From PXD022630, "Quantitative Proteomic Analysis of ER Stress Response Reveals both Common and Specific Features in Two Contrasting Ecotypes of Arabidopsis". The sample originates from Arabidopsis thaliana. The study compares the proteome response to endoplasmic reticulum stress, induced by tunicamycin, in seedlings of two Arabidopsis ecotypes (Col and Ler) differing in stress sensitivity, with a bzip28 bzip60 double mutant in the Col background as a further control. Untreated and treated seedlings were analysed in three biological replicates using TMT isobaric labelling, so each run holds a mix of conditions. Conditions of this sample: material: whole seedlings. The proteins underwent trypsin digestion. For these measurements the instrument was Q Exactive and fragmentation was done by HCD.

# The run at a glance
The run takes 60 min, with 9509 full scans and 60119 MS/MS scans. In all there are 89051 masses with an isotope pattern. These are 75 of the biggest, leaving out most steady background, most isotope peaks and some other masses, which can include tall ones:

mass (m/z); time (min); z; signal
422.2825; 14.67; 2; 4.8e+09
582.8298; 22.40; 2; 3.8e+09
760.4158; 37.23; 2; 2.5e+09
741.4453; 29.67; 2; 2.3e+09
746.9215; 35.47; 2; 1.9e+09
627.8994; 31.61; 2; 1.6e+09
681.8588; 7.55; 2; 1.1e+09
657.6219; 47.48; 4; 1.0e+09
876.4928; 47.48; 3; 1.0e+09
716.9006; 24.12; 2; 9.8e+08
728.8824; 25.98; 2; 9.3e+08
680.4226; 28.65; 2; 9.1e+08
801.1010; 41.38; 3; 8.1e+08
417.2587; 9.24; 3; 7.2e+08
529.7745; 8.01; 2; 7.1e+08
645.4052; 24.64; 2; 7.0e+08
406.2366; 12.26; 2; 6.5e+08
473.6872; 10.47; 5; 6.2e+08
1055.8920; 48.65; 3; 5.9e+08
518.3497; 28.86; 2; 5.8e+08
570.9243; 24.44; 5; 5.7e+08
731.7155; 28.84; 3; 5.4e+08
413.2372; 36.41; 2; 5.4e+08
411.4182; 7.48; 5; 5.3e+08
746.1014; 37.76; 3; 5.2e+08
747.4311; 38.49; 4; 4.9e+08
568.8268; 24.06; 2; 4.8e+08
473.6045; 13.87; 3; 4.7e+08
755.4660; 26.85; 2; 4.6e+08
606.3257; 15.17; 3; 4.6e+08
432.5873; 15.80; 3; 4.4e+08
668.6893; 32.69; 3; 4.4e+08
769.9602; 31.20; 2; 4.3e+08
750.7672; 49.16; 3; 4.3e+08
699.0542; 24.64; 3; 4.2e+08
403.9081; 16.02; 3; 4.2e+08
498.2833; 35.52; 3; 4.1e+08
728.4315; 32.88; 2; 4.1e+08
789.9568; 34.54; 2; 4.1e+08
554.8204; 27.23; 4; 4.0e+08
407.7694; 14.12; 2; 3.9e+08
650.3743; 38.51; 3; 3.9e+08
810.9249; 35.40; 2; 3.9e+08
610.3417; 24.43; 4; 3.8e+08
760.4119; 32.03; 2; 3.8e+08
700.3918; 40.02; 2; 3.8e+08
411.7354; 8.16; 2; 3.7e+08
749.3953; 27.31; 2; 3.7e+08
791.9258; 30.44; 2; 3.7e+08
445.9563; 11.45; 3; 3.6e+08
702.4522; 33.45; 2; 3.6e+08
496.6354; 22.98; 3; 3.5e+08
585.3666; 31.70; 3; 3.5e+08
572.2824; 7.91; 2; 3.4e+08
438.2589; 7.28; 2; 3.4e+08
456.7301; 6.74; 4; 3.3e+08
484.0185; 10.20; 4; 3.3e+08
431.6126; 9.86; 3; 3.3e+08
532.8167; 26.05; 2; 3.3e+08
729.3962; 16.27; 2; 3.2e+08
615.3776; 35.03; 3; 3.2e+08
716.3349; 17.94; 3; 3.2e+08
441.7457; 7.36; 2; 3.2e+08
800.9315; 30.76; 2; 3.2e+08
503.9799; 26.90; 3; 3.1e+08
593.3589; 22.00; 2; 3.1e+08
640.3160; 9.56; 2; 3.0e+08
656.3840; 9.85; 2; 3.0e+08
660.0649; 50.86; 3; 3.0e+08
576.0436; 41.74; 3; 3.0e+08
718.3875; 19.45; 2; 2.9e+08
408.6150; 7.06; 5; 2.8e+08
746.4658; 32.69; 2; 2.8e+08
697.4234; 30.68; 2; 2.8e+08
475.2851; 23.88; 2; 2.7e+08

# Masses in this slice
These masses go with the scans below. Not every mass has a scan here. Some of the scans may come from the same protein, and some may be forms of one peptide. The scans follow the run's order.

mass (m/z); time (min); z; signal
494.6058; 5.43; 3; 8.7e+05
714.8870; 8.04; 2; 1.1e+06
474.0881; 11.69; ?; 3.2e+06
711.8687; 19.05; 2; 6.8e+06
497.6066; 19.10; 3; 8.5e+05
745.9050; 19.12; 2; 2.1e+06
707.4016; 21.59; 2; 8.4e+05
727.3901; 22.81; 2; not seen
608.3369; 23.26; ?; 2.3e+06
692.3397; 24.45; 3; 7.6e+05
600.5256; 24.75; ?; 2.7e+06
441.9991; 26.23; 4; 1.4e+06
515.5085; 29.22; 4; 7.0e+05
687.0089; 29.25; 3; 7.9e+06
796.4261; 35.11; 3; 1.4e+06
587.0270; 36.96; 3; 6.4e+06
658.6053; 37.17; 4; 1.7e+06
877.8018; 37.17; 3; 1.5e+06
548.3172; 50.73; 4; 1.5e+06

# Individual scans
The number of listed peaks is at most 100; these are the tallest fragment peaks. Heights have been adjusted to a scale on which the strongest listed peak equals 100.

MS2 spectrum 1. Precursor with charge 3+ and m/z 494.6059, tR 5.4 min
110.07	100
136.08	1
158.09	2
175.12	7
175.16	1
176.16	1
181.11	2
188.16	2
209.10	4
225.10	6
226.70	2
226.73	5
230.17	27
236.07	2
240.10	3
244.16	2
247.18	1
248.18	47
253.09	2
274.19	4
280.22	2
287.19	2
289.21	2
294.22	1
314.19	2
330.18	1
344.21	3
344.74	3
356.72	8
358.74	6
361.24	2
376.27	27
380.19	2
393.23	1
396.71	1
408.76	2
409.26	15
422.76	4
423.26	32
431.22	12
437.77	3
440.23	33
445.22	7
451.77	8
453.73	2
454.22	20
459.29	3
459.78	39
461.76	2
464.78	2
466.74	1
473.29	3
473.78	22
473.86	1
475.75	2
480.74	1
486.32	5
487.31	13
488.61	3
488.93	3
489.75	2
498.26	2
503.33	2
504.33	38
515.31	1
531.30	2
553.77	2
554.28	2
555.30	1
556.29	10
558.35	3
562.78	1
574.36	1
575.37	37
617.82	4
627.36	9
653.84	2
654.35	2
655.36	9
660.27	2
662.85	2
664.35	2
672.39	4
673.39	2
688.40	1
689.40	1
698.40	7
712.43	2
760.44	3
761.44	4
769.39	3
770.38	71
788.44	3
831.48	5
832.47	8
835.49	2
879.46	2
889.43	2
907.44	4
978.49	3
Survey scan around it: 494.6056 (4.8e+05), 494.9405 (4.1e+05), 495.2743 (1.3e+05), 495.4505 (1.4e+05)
Top hit: (tmt)-QQ(-nh3)SVDHAQK(tmt)
Probability correct: 0.40
Alternatives: (tmt)-Q(-nh3)QSVDHAQK(tmt) (0.25); something else (0.35)
The site of the modification is ambiguous.
Source protein: Protein transport protein SEC16A homolog (MAG5, Q9FGK9), if the peptide is right
Marked peaks (best match):
110.07	Imm-H
181.11	int(HA-28)
209.10	int(HA)
225.10	int(DH-28)
230.17	cleaved tag
244.16	y2-17^2+
253.09	int(DH)
356.72	y4^2+
376.27	y1
445.22	b6-18^2+
454.22	b6^2+
480.74	b7-18^2+
486.32	y2-18
487.31	y2-17
488.61	parent-18^3+
488.93	parent-17^3+
489.75	b7^2+
504.33	y2
553.77	b8^2+
554.28	y8-17^2+
556.29	b3
558.35	y3-17
575.37	y3
627.36	a4
655.36	b4
712.43	y4
770.38	b5
889.43	b6-18
907.44	b6
978.49	b7

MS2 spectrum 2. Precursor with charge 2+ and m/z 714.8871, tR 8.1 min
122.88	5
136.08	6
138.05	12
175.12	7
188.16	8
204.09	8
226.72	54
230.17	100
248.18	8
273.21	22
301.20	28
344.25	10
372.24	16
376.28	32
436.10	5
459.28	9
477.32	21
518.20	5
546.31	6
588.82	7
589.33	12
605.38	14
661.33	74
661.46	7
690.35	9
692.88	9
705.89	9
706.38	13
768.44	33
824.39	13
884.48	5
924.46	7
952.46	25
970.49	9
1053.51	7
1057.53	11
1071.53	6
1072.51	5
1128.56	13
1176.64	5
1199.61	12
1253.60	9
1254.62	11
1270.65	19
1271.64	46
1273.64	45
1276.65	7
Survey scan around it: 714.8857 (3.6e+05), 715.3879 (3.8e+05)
Top hit: (tmt)-AASSDYQTK(tmt)
Probability correct: 0.99
Source protein: Uncharacterized protein At2g02570 (At2g02570, O64719)
Marked peaks:
136.08	Imm-Y
230.17	cleaved tag
273.21	a1
301.20	b1
344.25	a2
372.24	b2
376.28	y1
459.28	b3
477.32	y2
546.31	b4
605.38	y3
661.33	b5
705.89	parent-18^2+
706.38	parent-17^2+
768.44	y4
824.39	b6
924.46	a7
952.46	b7
970.49	y6
1053.51	b8
1057.53	y7
1128.56	y8

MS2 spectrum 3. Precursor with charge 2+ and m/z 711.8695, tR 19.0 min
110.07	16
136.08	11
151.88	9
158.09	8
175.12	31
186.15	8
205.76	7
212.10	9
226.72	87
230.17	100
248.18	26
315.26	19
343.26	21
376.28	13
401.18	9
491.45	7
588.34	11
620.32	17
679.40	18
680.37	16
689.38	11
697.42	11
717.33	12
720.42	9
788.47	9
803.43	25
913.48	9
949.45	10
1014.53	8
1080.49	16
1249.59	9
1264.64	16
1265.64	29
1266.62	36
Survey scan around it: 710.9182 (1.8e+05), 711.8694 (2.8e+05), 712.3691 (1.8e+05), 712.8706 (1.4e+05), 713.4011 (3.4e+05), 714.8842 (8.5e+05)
Top hit: (tmt)-LMNTNPNSFR
Probability correct: 0.99
Source protein: Magnesium-chelatase subunit ChlH, chloroplastic (CHLH, Q9FNB0)
Marked peaks:
158.09	y1-17
175.12	y1
230.17	cleaved tag
315.26	a1
343.26	b1
588.34	b3
620.32	y5
689.38	b4
717.33	y6-17
803.43	b5
949.45	y8
1014.53	b7
1080.49	y9

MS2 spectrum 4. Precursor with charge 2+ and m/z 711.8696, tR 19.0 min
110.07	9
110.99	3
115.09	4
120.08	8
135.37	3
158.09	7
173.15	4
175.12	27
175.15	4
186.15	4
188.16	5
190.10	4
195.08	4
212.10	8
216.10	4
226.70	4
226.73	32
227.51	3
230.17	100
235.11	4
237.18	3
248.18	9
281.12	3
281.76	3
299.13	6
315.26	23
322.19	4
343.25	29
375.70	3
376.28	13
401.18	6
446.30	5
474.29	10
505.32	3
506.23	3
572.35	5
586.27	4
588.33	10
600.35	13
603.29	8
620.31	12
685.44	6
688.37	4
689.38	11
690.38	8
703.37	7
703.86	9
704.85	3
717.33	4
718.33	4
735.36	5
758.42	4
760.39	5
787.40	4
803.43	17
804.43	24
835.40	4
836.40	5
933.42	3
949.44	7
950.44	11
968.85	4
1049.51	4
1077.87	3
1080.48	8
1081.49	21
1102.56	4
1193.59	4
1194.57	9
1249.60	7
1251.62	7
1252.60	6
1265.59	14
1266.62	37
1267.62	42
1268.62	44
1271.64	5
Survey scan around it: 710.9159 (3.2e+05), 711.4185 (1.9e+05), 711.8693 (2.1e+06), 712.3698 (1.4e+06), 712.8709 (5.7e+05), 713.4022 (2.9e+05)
The same precursor as scan 3 and at about the same time. Shared peaks include that scan's b1, b3, b4, b5, y1, y5, y8 and y9.
Top hit: (tmt)-LMNTNPNSFR
Probability correct: 0.99
Source protein: Magnesium-chelatase subunit ChlH, chloroplastic (CHLH, Q9FNB0)
Marked peaks:
120.08	Imm-F
158.09	y1-17
175.12	y1
230.17	cleaved tag
281.12	int(PNS-18)
299.13	int(PNS)
315.26	a1
322.19	y2
343.25	b1
446.30	a2
474.29	b2
506.23	y4-17
588.33	b3
603.29	y5-17
620.31	y5
689.38	b4
690.38	b4 isotope
703.37	parent-17^2+
717.33	y6-17
803.43	b5
835.40	y7
949.44	y8
1080.48	y9

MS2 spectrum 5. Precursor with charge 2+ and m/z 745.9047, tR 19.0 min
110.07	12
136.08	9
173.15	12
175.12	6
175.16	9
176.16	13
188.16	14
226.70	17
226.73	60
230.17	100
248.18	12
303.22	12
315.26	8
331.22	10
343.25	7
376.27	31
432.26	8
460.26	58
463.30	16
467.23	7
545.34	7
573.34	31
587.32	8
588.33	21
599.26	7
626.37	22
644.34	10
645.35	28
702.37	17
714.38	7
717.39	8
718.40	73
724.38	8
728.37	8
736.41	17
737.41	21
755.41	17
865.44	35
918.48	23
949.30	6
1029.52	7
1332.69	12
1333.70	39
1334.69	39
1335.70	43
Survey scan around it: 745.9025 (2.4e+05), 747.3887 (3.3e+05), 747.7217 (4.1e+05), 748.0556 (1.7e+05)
Top hit: (tmt)-TELYEYSK(tmt)
Probability correct: 0.99
Source protein: Protein transport protein SEC16A homolog (MAG5, Q9FGK9) (or a close relative)
Marked peaks:
136.08	Imm-Y
230.17	cleaved tag
303.22	a1
331.22	b1
376.27	y1
432.26	a2
460.26	b2
463.30	y2
545.34	a3
573.34	b3
626.37	y3
718.40	b4-18
736.41	b4
737.41	parent-17^2+
755.41	y4
865.44	b5
918.48	y5

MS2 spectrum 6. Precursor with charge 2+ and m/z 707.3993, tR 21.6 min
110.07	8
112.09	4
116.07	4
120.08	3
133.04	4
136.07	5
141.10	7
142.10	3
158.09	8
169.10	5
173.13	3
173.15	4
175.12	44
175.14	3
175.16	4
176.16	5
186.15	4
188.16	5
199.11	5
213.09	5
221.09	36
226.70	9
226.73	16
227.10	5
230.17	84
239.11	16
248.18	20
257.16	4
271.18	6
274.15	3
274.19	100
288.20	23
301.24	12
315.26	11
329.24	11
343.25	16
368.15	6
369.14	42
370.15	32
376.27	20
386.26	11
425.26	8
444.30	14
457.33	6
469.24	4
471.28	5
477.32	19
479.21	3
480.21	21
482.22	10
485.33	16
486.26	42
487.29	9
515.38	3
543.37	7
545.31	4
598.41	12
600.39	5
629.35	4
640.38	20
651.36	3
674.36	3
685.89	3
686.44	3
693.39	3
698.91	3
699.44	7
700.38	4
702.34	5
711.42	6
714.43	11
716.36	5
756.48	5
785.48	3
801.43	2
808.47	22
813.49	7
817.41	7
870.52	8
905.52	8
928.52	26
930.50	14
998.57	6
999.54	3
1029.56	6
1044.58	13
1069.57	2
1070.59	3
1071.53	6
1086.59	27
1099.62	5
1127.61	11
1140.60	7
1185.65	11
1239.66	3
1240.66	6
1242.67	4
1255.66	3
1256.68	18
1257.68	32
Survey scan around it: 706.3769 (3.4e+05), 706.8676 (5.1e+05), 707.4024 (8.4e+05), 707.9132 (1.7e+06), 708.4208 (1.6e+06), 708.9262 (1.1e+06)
Top hit: (tmt)-LTVGNVDPDVR
Probability correct: 0.90
Source protein: Homeobox-leucine zipper protein ANTHOCYANINLESS 2 (ANL2, Q0WV12)
Marked peaks:
112.09	Imm-R-17
158.09	y1-17
175.12	y1
230.17	cleaved tag
257.16	y2-17
274.19	y2
315.26	a1
343.25	b1
444.30	b2
469.24	y4-17
486.26	y4
515.38	a3
543.37	b3
600.39	b4
686.44	a5
714.43	b5
813.49	b6
928.52	b7
1071.53	y10
1140.60	b9
1239.66	b10
Further peaks fit a co-eluting peptide: (tmt)-VGVLTGNAGEIR, charge 2, m/z 707.91; its peaks: y2 288.20, b2 386.26, b3 485.33, y5 545.31, b4 598.41, y7 716.36, b6 756.48, y8 817.41, b7 870.52, y9 930.50, b9 998.57, y10 1029.56, y11 1086.59, b10 1127.61

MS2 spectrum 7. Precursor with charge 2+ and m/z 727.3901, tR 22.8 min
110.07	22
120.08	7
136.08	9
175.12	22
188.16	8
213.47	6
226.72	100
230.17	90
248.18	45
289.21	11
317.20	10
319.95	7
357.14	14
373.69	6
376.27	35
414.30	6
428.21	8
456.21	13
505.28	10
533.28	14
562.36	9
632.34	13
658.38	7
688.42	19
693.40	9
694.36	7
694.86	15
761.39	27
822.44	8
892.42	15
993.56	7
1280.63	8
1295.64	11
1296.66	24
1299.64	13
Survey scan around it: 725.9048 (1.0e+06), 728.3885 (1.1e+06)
Top hit: (tmt)-SSEVEMWK(tmt)
Probability correct: 0.99
Source protein: Protein transport protein SEC16A homolog (MAG5, Q9FGK9)
Marked peaks:
230.17	cleaved tag
289.21	a1
317.20	b1
376.27	y1
505.28	a3
533.28	b3
562.36	y2
632.34	b4
693.40	y3
761.39	b5
822.44	y4
892.42	b6

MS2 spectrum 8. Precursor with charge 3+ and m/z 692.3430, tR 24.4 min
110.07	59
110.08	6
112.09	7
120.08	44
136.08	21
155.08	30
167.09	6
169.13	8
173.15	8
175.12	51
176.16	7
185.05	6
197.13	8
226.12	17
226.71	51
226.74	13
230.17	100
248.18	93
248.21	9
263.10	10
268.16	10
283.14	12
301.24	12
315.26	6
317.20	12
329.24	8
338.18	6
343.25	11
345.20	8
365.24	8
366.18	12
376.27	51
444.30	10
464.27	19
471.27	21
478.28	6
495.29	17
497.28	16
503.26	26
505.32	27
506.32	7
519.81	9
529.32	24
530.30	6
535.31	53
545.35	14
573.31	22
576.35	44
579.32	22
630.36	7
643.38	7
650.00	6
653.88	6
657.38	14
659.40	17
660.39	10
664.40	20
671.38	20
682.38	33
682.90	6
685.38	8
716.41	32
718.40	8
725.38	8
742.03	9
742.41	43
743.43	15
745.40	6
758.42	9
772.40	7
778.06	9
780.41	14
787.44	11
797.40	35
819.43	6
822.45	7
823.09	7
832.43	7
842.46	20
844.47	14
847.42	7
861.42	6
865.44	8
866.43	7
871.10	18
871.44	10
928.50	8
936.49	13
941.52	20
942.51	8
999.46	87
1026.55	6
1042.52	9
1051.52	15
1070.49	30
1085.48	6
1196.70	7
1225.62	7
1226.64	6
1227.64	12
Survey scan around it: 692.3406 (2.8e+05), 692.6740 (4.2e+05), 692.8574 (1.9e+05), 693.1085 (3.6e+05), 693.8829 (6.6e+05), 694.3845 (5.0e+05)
Top hit: (tmt)-SFAFDSDAPGAGM(ox)AEK(tmt)
Probability correct: 0.99
Source protein: Magnesium-chelatase subunit ChlH, chloroplastic (CHLH, Q9FNB0)
Marked peaks:
120.08	Imm-F
226.12	int(APG)
230.17	cleaved tag
283.14	int(PGAG)
317.20	b1
366.18	int(FAF)
376.27	y1
464.27	b2
471.27	y8-64^2+
503.26	y8^2+
505.32	y2
535.31	b3
576.35	y3
659.40	y4-64
660.39	y4-64 isotope
682.38	b4
716.41	y5-64
780.41	y5
787.44	y6-64
797.40	b5
844.47	y7-64
866.43	b6-18
941.52	y8-64
999.46	b7
1070.49	b8

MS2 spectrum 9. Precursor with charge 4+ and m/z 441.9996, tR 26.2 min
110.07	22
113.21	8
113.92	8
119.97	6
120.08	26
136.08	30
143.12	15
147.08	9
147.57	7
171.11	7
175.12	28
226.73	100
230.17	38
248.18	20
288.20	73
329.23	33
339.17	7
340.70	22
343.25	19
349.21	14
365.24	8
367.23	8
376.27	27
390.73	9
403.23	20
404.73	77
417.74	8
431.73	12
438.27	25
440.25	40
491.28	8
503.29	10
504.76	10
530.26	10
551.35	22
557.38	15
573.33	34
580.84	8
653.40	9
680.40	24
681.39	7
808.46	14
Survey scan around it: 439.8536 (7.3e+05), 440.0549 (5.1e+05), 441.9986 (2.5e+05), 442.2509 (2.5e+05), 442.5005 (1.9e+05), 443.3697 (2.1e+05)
Top hit: (tmt)-HALEQAEALGIDIR
Probability correct: 0.99
Source protein: Magnesium-chelatase subunit ChlH, chloroplastic (CHLH, Q9FNB0)
Marked peaks:
110.07	Imm-H
143.12	int(LG-28)
171.11	int(LG)
175.12	y1
230.17	cleaved tag
288.20	y2
340.70	b4^2+
367.23	b1
403.23	y3
404.73	b5^2+
431.73	b6-17^2+
438.27	b2
440.25	b6^2+
504.76	b7^2+
551.35	b3
573.33	y5
680.40	b4
681.39	b4 isotope
808.46	b5

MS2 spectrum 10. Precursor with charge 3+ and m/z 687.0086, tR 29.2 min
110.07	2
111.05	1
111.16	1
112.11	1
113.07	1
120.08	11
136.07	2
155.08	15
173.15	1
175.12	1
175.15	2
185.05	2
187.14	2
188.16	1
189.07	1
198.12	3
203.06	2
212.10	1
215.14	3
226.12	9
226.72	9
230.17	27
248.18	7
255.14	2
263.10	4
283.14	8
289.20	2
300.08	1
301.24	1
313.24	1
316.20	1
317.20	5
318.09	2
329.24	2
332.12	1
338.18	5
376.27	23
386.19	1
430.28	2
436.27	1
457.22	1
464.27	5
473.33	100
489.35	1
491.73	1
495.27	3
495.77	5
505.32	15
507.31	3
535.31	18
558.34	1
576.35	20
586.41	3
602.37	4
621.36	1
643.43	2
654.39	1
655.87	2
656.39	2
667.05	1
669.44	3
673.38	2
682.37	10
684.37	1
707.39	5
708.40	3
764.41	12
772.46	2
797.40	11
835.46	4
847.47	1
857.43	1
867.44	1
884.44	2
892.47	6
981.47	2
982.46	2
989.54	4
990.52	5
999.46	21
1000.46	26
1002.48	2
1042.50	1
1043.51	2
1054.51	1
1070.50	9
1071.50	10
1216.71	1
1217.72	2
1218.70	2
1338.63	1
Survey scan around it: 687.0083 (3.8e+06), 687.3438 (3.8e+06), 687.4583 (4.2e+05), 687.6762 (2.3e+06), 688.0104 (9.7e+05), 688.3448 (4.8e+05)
Against scan 8, the neutral mass is about 16.00 Da lighter. Shared peaks include scan 8's b3, b4, b5, b7, b8, y1, y2 and y3. Moved by the same mass, divided by the ion's charge: scan 8's y5 to 764.41, y8^2+ to 495.27.
Top hit: (tmt)-SFAFDSDAPGAGMAEK(tmt)
Probability correct: 0.99
Source protein: Magnesium-chelatase subunit ChlH, chloroplastic (CHLH, Q9FNB0)
Marked peaks:
120.08	Imm-F
226.12	int(APG)
230.17	cleaved tag
283.14	int(PGAG)
289.20	a1
300.08	int(DSD-18)
317.20	b1
318.09	int(DSD)
332.12	int(MAE)
376.27	y1
436.27	a2
464.27	b2
495.27	y8^2+
505.32	y2
507.31	a3
535.31	b3
558.34	y3-18
576.35	y3
654.39	a4
682.37	b4
707.39	y4
708.40	y4 isotope
764.41	y5
797.40	b5
835.46	y6
884.44	b6
892.47	y7
989.54	y8
999.46	b7
1000.46	b7 isotope
1042.50	a8
1043.51	a8 isotope
1070.50	b8
1071.50	b8 isotope

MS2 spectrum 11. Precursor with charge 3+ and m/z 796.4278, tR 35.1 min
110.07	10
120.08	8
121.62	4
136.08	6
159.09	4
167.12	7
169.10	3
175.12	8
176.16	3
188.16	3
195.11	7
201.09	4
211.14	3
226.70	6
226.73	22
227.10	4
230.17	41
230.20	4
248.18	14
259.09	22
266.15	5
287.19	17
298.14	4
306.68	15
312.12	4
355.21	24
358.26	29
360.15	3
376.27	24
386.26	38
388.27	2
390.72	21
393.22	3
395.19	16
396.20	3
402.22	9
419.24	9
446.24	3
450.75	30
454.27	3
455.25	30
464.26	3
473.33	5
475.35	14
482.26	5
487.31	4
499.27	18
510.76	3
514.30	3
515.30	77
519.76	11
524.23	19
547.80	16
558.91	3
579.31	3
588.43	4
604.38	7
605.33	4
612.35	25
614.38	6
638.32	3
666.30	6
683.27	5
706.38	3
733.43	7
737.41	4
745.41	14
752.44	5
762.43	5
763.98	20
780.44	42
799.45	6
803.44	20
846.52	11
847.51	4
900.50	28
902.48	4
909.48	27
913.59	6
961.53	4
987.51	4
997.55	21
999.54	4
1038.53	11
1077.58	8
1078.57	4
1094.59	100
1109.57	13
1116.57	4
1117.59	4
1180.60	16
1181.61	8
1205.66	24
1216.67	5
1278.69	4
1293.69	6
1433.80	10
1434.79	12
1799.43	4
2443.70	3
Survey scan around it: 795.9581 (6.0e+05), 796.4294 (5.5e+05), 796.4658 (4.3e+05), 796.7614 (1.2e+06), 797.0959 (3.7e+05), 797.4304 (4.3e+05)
Top hit: (tmt)-GVEPPAEEAALPPPPTSVPFR
Probability correct: 0.99
Source protein: Protein transport protein SEC16A homolog (MAG5, Q9FGK9)
Marked peaks:
120.08	Imm-F
167.12	int(PP-28)
169.10	int(PA)
175.12	y1
195.11	int(PP)
201.09	int(AE)
211.14	int(LP)
227.10	int(EP)
230.17	cleaved tag
259.09	int(EE)
266.15	int(PPA)
287.19	b1
298.14	int(PAE)
358.26	a2
386.26	b2
393.22	y7-18^2+
395.19	int(EPPA)
396.20	int(EPPA) isotope
402.22	y7^2+
419.24	y3
450.75	y8^2+
482.26	int(PPTSV)
487.31	a3
499.27	y9^2+
515.30	b3
524.23	int(PPAEE)
547.80	y10^2+
579.31	int(PPPTSV)
605.33	y5
612.35	b4
706.38	y6
752.44	a6
762.43	b6-18
780.44	b6
803.44	y7
900.50	y8
909.48	b7
997.55	y9
1038.53	b8
1077.58	y10-17
1078.57	y10-17 isotope
1094.59	y10
1109.57	b9
1180.60	b10
1181.61	b10 isotope
1293.69	b11

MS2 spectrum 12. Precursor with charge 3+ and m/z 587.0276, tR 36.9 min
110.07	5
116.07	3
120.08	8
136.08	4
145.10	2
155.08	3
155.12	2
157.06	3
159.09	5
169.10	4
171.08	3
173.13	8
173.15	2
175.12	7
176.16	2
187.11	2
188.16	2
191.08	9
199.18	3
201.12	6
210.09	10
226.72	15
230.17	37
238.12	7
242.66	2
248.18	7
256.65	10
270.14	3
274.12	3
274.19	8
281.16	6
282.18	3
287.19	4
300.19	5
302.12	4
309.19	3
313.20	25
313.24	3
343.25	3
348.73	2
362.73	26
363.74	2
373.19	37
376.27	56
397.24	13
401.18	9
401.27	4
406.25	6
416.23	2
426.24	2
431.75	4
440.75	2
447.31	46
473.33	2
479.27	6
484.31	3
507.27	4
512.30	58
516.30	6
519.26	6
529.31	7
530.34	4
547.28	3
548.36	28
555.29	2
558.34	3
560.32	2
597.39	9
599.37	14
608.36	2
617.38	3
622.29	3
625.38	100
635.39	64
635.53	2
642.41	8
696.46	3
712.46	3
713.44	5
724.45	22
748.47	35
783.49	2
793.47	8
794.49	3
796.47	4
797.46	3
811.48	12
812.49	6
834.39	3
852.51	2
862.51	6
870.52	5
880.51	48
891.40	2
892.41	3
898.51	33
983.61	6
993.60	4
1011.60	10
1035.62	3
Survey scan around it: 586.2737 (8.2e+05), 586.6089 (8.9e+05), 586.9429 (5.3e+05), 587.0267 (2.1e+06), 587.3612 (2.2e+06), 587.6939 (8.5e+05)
Top hit: (tmt)-GPQIVSSIISTAK(tmt)
Probability correct: 0.99
Source protein: Magnesium-chelatase subunit ChlH, chloroplastic (CHLH, Q9FNB0)
Marked peaks:
169.10	int(VS-18)
173.13	int(SI-28)
187.11	int(VS)
201.12	int(SI)
230.17	cleaved tag
282.18	int(IVS-18)
287.19	b1
300.19	int(IVS)
309.19	y4-18^2+
376.27	y1
447.31	y2
484.31	a3
512.30	b3
548.36	y3
597.39	a4
608.36	b4-17
617.38	y4-18
625.38	b4
635.39	y4
696.46	a5
724.45	b5
748.47	y5
783.49	a6
793.47	b6-18
811.48	b6
812.49	b6 isotope
870.52	a7
880.51	b7-18
898.51	b7
983.61	a8
993.60	b8-18
1011.60	b8
1035.62	y8

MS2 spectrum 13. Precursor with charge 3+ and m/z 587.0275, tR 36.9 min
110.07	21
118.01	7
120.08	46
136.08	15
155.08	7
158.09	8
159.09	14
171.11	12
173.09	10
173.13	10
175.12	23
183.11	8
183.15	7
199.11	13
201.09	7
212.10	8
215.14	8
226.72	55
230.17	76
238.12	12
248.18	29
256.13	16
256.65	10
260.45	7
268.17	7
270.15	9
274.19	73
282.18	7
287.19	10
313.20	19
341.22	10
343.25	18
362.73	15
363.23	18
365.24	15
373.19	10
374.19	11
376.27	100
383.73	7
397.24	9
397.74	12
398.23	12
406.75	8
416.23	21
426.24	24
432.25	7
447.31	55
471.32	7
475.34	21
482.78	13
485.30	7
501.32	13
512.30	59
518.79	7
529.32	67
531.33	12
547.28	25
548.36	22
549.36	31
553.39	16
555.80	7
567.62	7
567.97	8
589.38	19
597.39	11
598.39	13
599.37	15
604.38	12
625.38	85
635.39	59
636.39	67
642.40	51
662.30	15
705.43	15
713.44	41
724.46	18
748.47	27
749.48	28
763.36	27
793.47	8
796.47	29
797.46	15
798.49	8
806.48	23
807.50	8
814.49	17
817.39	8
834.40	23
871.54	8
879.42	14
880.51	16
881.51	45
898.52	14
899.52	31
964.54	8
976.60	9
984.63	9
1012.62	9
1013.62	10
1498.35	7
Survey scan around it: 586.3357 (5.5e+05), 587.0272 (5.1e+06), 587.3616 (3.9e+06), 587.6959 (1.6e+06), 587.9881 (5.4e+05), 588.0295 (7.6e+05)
Same precursor as scan 12 and at about the same time. Shared peaks include that scan's b4, b5, b7, y1, y2, y3, y4 and y5.
Top hit: (tmt)-GPQIVSSIISTAK(tmt)
Probability correct: 0.99
Source protein: Magnesium-chelatase subunit ChlH, chloroplastic (CHLH, Q9FNB0)
Marked peaks:
230.17	cleaved tag
287.19	b1
341.22	int(QIV)
376.27	y1
447.31	y2
512.30	b3
531.33	y3-17
548.36	y3
597.39	a4
625.38	b4
635.39	y4
724.46	b5
748.47	y5
793.47	b6-18
880.51	b7-18
898.52	b7

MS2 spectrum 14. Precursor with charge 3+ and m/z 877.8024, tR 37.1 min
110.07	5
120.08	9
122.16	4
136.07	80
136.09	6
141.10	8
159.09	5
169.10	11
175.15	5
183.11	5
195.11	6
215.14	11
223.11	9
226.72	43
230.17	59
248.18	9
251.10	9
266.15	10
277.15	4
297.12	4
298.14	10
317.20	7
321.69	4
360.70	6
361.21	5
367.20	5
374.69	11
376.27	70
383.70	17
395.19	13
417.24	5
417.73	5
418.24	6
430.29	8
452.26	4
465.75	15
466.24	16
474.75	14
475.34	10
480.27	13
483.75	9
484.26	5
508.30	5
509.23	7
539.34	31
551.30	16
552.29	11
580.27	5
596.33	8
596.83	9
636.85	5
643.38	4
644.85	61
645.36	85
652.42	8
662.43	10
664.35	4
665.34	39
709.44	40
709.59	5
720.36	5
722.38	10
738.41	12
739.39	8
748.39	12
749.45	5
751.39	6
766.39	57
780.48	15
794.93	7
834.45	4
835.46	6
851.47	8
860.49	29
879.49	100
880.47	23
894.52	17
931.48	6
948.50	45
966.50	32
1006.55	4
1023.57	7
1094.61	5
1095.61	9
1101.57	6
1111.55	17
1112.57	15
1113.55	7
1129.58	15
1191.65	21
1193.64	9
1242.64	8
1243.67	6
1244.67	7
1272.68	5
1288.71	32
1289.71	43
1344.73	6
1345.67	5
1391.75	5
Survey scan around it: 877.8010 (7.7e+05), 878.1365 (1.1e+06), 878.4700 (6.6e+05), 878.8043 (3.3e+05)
Top hit: (tmt)-SYANTISYLTPPAENAGLYK(tmt)
Probability correct: 0.99
Source protein: Magnesium-chelatase subunit ChlH, chloroplastic (CHLH, Q9FNB0)
Marked peaks:
136.07	Imm-Y
141.10	int(PA-28)
169.10	int(PA)
195.11	int(PP)
215.14	int(TI)
223.11	int(SY-28)
230.17	cleaved tag
251.10	int(SY)
266.15	int(PPA)
277.15	int(YL)
298.14	int(PAE)
317.20	b1
367.20	int(TPPA)
376.27	y1
395.19	int(PPAE)
452.26	a2
480.27	b2
509.23	int(PPAEN)
539.34	y2
551.30	b3
580.27	int(PPAENA)
596.33	y9^2+
596.83	y9^2+ isotope
644.85	y10^2+
645.36	y10^2+ isotope
652.42	y3
665.34	b4
709.44	y4
738.41	a5
748.39	b5-18
766.39	b5
780.48	y5
851.47	a6
879.49	b6
894.52	y6
948.50	b7-18
966.50	b7
1006.55	y7-17
1023.57	y7
1094.61	y8
1101.57	a8
1111.55	b8-18
1112.57	b8-17
1129.58	b8
1191.65	y9
1242.64	b9
1288.71	y10
1289.71	y10 isotope

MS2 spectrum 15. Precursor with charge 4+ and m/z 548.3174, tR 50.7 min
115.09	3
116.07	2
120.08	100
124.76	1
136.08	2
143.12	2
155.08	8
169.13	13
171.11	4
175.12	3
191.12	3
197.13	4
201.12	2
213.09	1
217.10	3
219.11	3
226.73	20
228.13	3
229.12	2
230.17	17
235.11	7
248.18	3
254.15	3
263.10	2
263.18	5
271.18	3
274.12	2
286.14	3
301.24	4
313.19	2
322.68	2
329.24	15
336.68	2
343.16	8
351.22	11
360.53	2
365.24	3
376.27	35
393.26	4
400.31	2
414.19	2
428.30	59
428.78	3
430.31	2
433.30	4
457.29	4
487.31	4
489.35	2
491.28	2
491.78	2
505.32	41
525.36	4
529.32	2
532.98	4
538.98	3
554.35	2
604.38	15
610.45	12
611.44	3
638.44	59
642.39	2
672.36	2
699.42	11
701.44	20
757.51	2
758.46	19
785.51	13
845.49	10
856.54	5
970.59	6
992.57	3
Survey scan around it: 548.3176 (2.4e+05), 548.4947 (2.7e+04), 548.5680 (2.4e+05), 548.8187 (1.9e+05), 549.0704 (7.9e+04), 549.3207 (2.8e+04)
Top hit: (tmt)-VVPIFAGGLDFSGPVEK(tmt)
Probability correct: 0.99
Source protein: Magnesium-chelatase subunit ChlH, chloroplastic (CHLH, Q9FNB0)
Marked peaks:
120.08	Imm-F
143.12	int(GL-28)
155.08	int(GP)
169.13	int(VP-28)
171.11	int(GL)
191.12	int(FA-28)
197.13	int(VP)
201.12	int(LD-28)
217.10	int(FS-18)
219.11	int(FA)
228.13	int(GGL)
229.12	int(LD)
230.17	cleaved tag
235.11	int(FS)
254.15	int(GPV)
263.10	int(DF)
286.14	int(GLD)
301.24	a1
329.24	b1
343.16	int(GGLD)
351.22	y4^2+
376.27	y1
400.31	a2
428.30	b2
487.31	y2-18
505.32	y2
525.36	b3
604.38	y3
610.45	a4
611.44	a4 isotope
638.44	b4
701.44	y4
757.51	a5
758.46	y5
785.51	b5
845.49	y6
856.54	b6
970.59	b8
992.57	y7

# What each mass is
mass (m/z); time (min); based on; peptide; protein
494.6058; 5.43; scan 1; (tmt)-QQ(-nh3)SVDHAQK(tmt) (only a guess); MAG5, if the peptide is right
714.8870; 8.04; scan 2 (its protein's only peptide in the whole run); (tmt)-AASSDYQTK(tmt); Uncharacterized protein At2g02570 (O64719) (rests on one peptide)
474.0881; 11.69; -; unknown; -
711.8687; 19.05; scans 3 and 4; (tmt)-LMNTNPNSFR; CHLH
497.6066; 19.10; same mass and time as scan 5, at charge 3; (tmt)-TELYEYSK(tmt); MAG5 (or a close relative)
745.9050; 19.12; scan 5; (tmt)-TELYEYSK(tmt); MAG5 (or a close relative)
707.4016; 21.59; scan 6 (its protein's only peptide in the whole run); (tmt)-LTVGNVDPDVR; ANL2 (rests on one peptide)
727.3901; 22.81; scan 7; (tmt)-SSEVEMWK(tmt); MAG5
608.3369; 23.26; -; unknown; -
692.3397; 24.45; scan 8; (tmt)-SFAFDSDAPGAGM(ox)AEK(tmt); CHLH
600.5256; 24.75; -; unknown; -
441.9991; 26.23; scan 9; (tmt)-HALEQAEALGIDIR; CHLH
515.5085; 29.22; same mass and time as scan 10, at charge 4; (tmt)-SFAFDSDAPGAGMAEK(tmt); CHLH
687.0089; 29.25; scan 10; (tmt)-SFAFDSDAPGAGMAEK(tmt); CHLH
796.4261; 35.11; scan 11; (tmt)-GVEPPAEEAALPPPPTSVPFR; MAG5
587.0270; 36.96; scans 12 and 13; (tmt)-GPQIVSSIISTAK(tmt); CHLH
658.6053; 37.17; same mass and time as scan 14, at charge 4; (tmt)-SYANTISYLTPPAENAGLYK(tmt); CHLH
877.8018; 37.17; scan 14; (tmt)-SYANTISYLTPPAENAGLYK(tmt); CHLH
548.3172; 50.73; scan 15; (tmt)-VVPIFAGGLDFSGPVEK(tmt); CHLH

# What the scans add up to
- Scans 3, 4, 8, 9, 10, 12, 13, 14 and 15: 6 peptides of Magnesium-chelatase subunit ChlH, chloroplastic (CHLH, Q9FNB0). These scans cover residues 355-371, 715-734, 755-767, 1123-1136, 1178-1193 and 1331-1340 of its 1381 residues.
- Scans 5, 7 and 11: 3 peptides of Protein transport protein SEC16A homolog (MAG5, Q9FGK9). These scans cover residues 867-874, 922-929 and 1113-1133 of its 1350 residues. 1 of the peptides could also come from a close relative. Scan 1 may belong here too.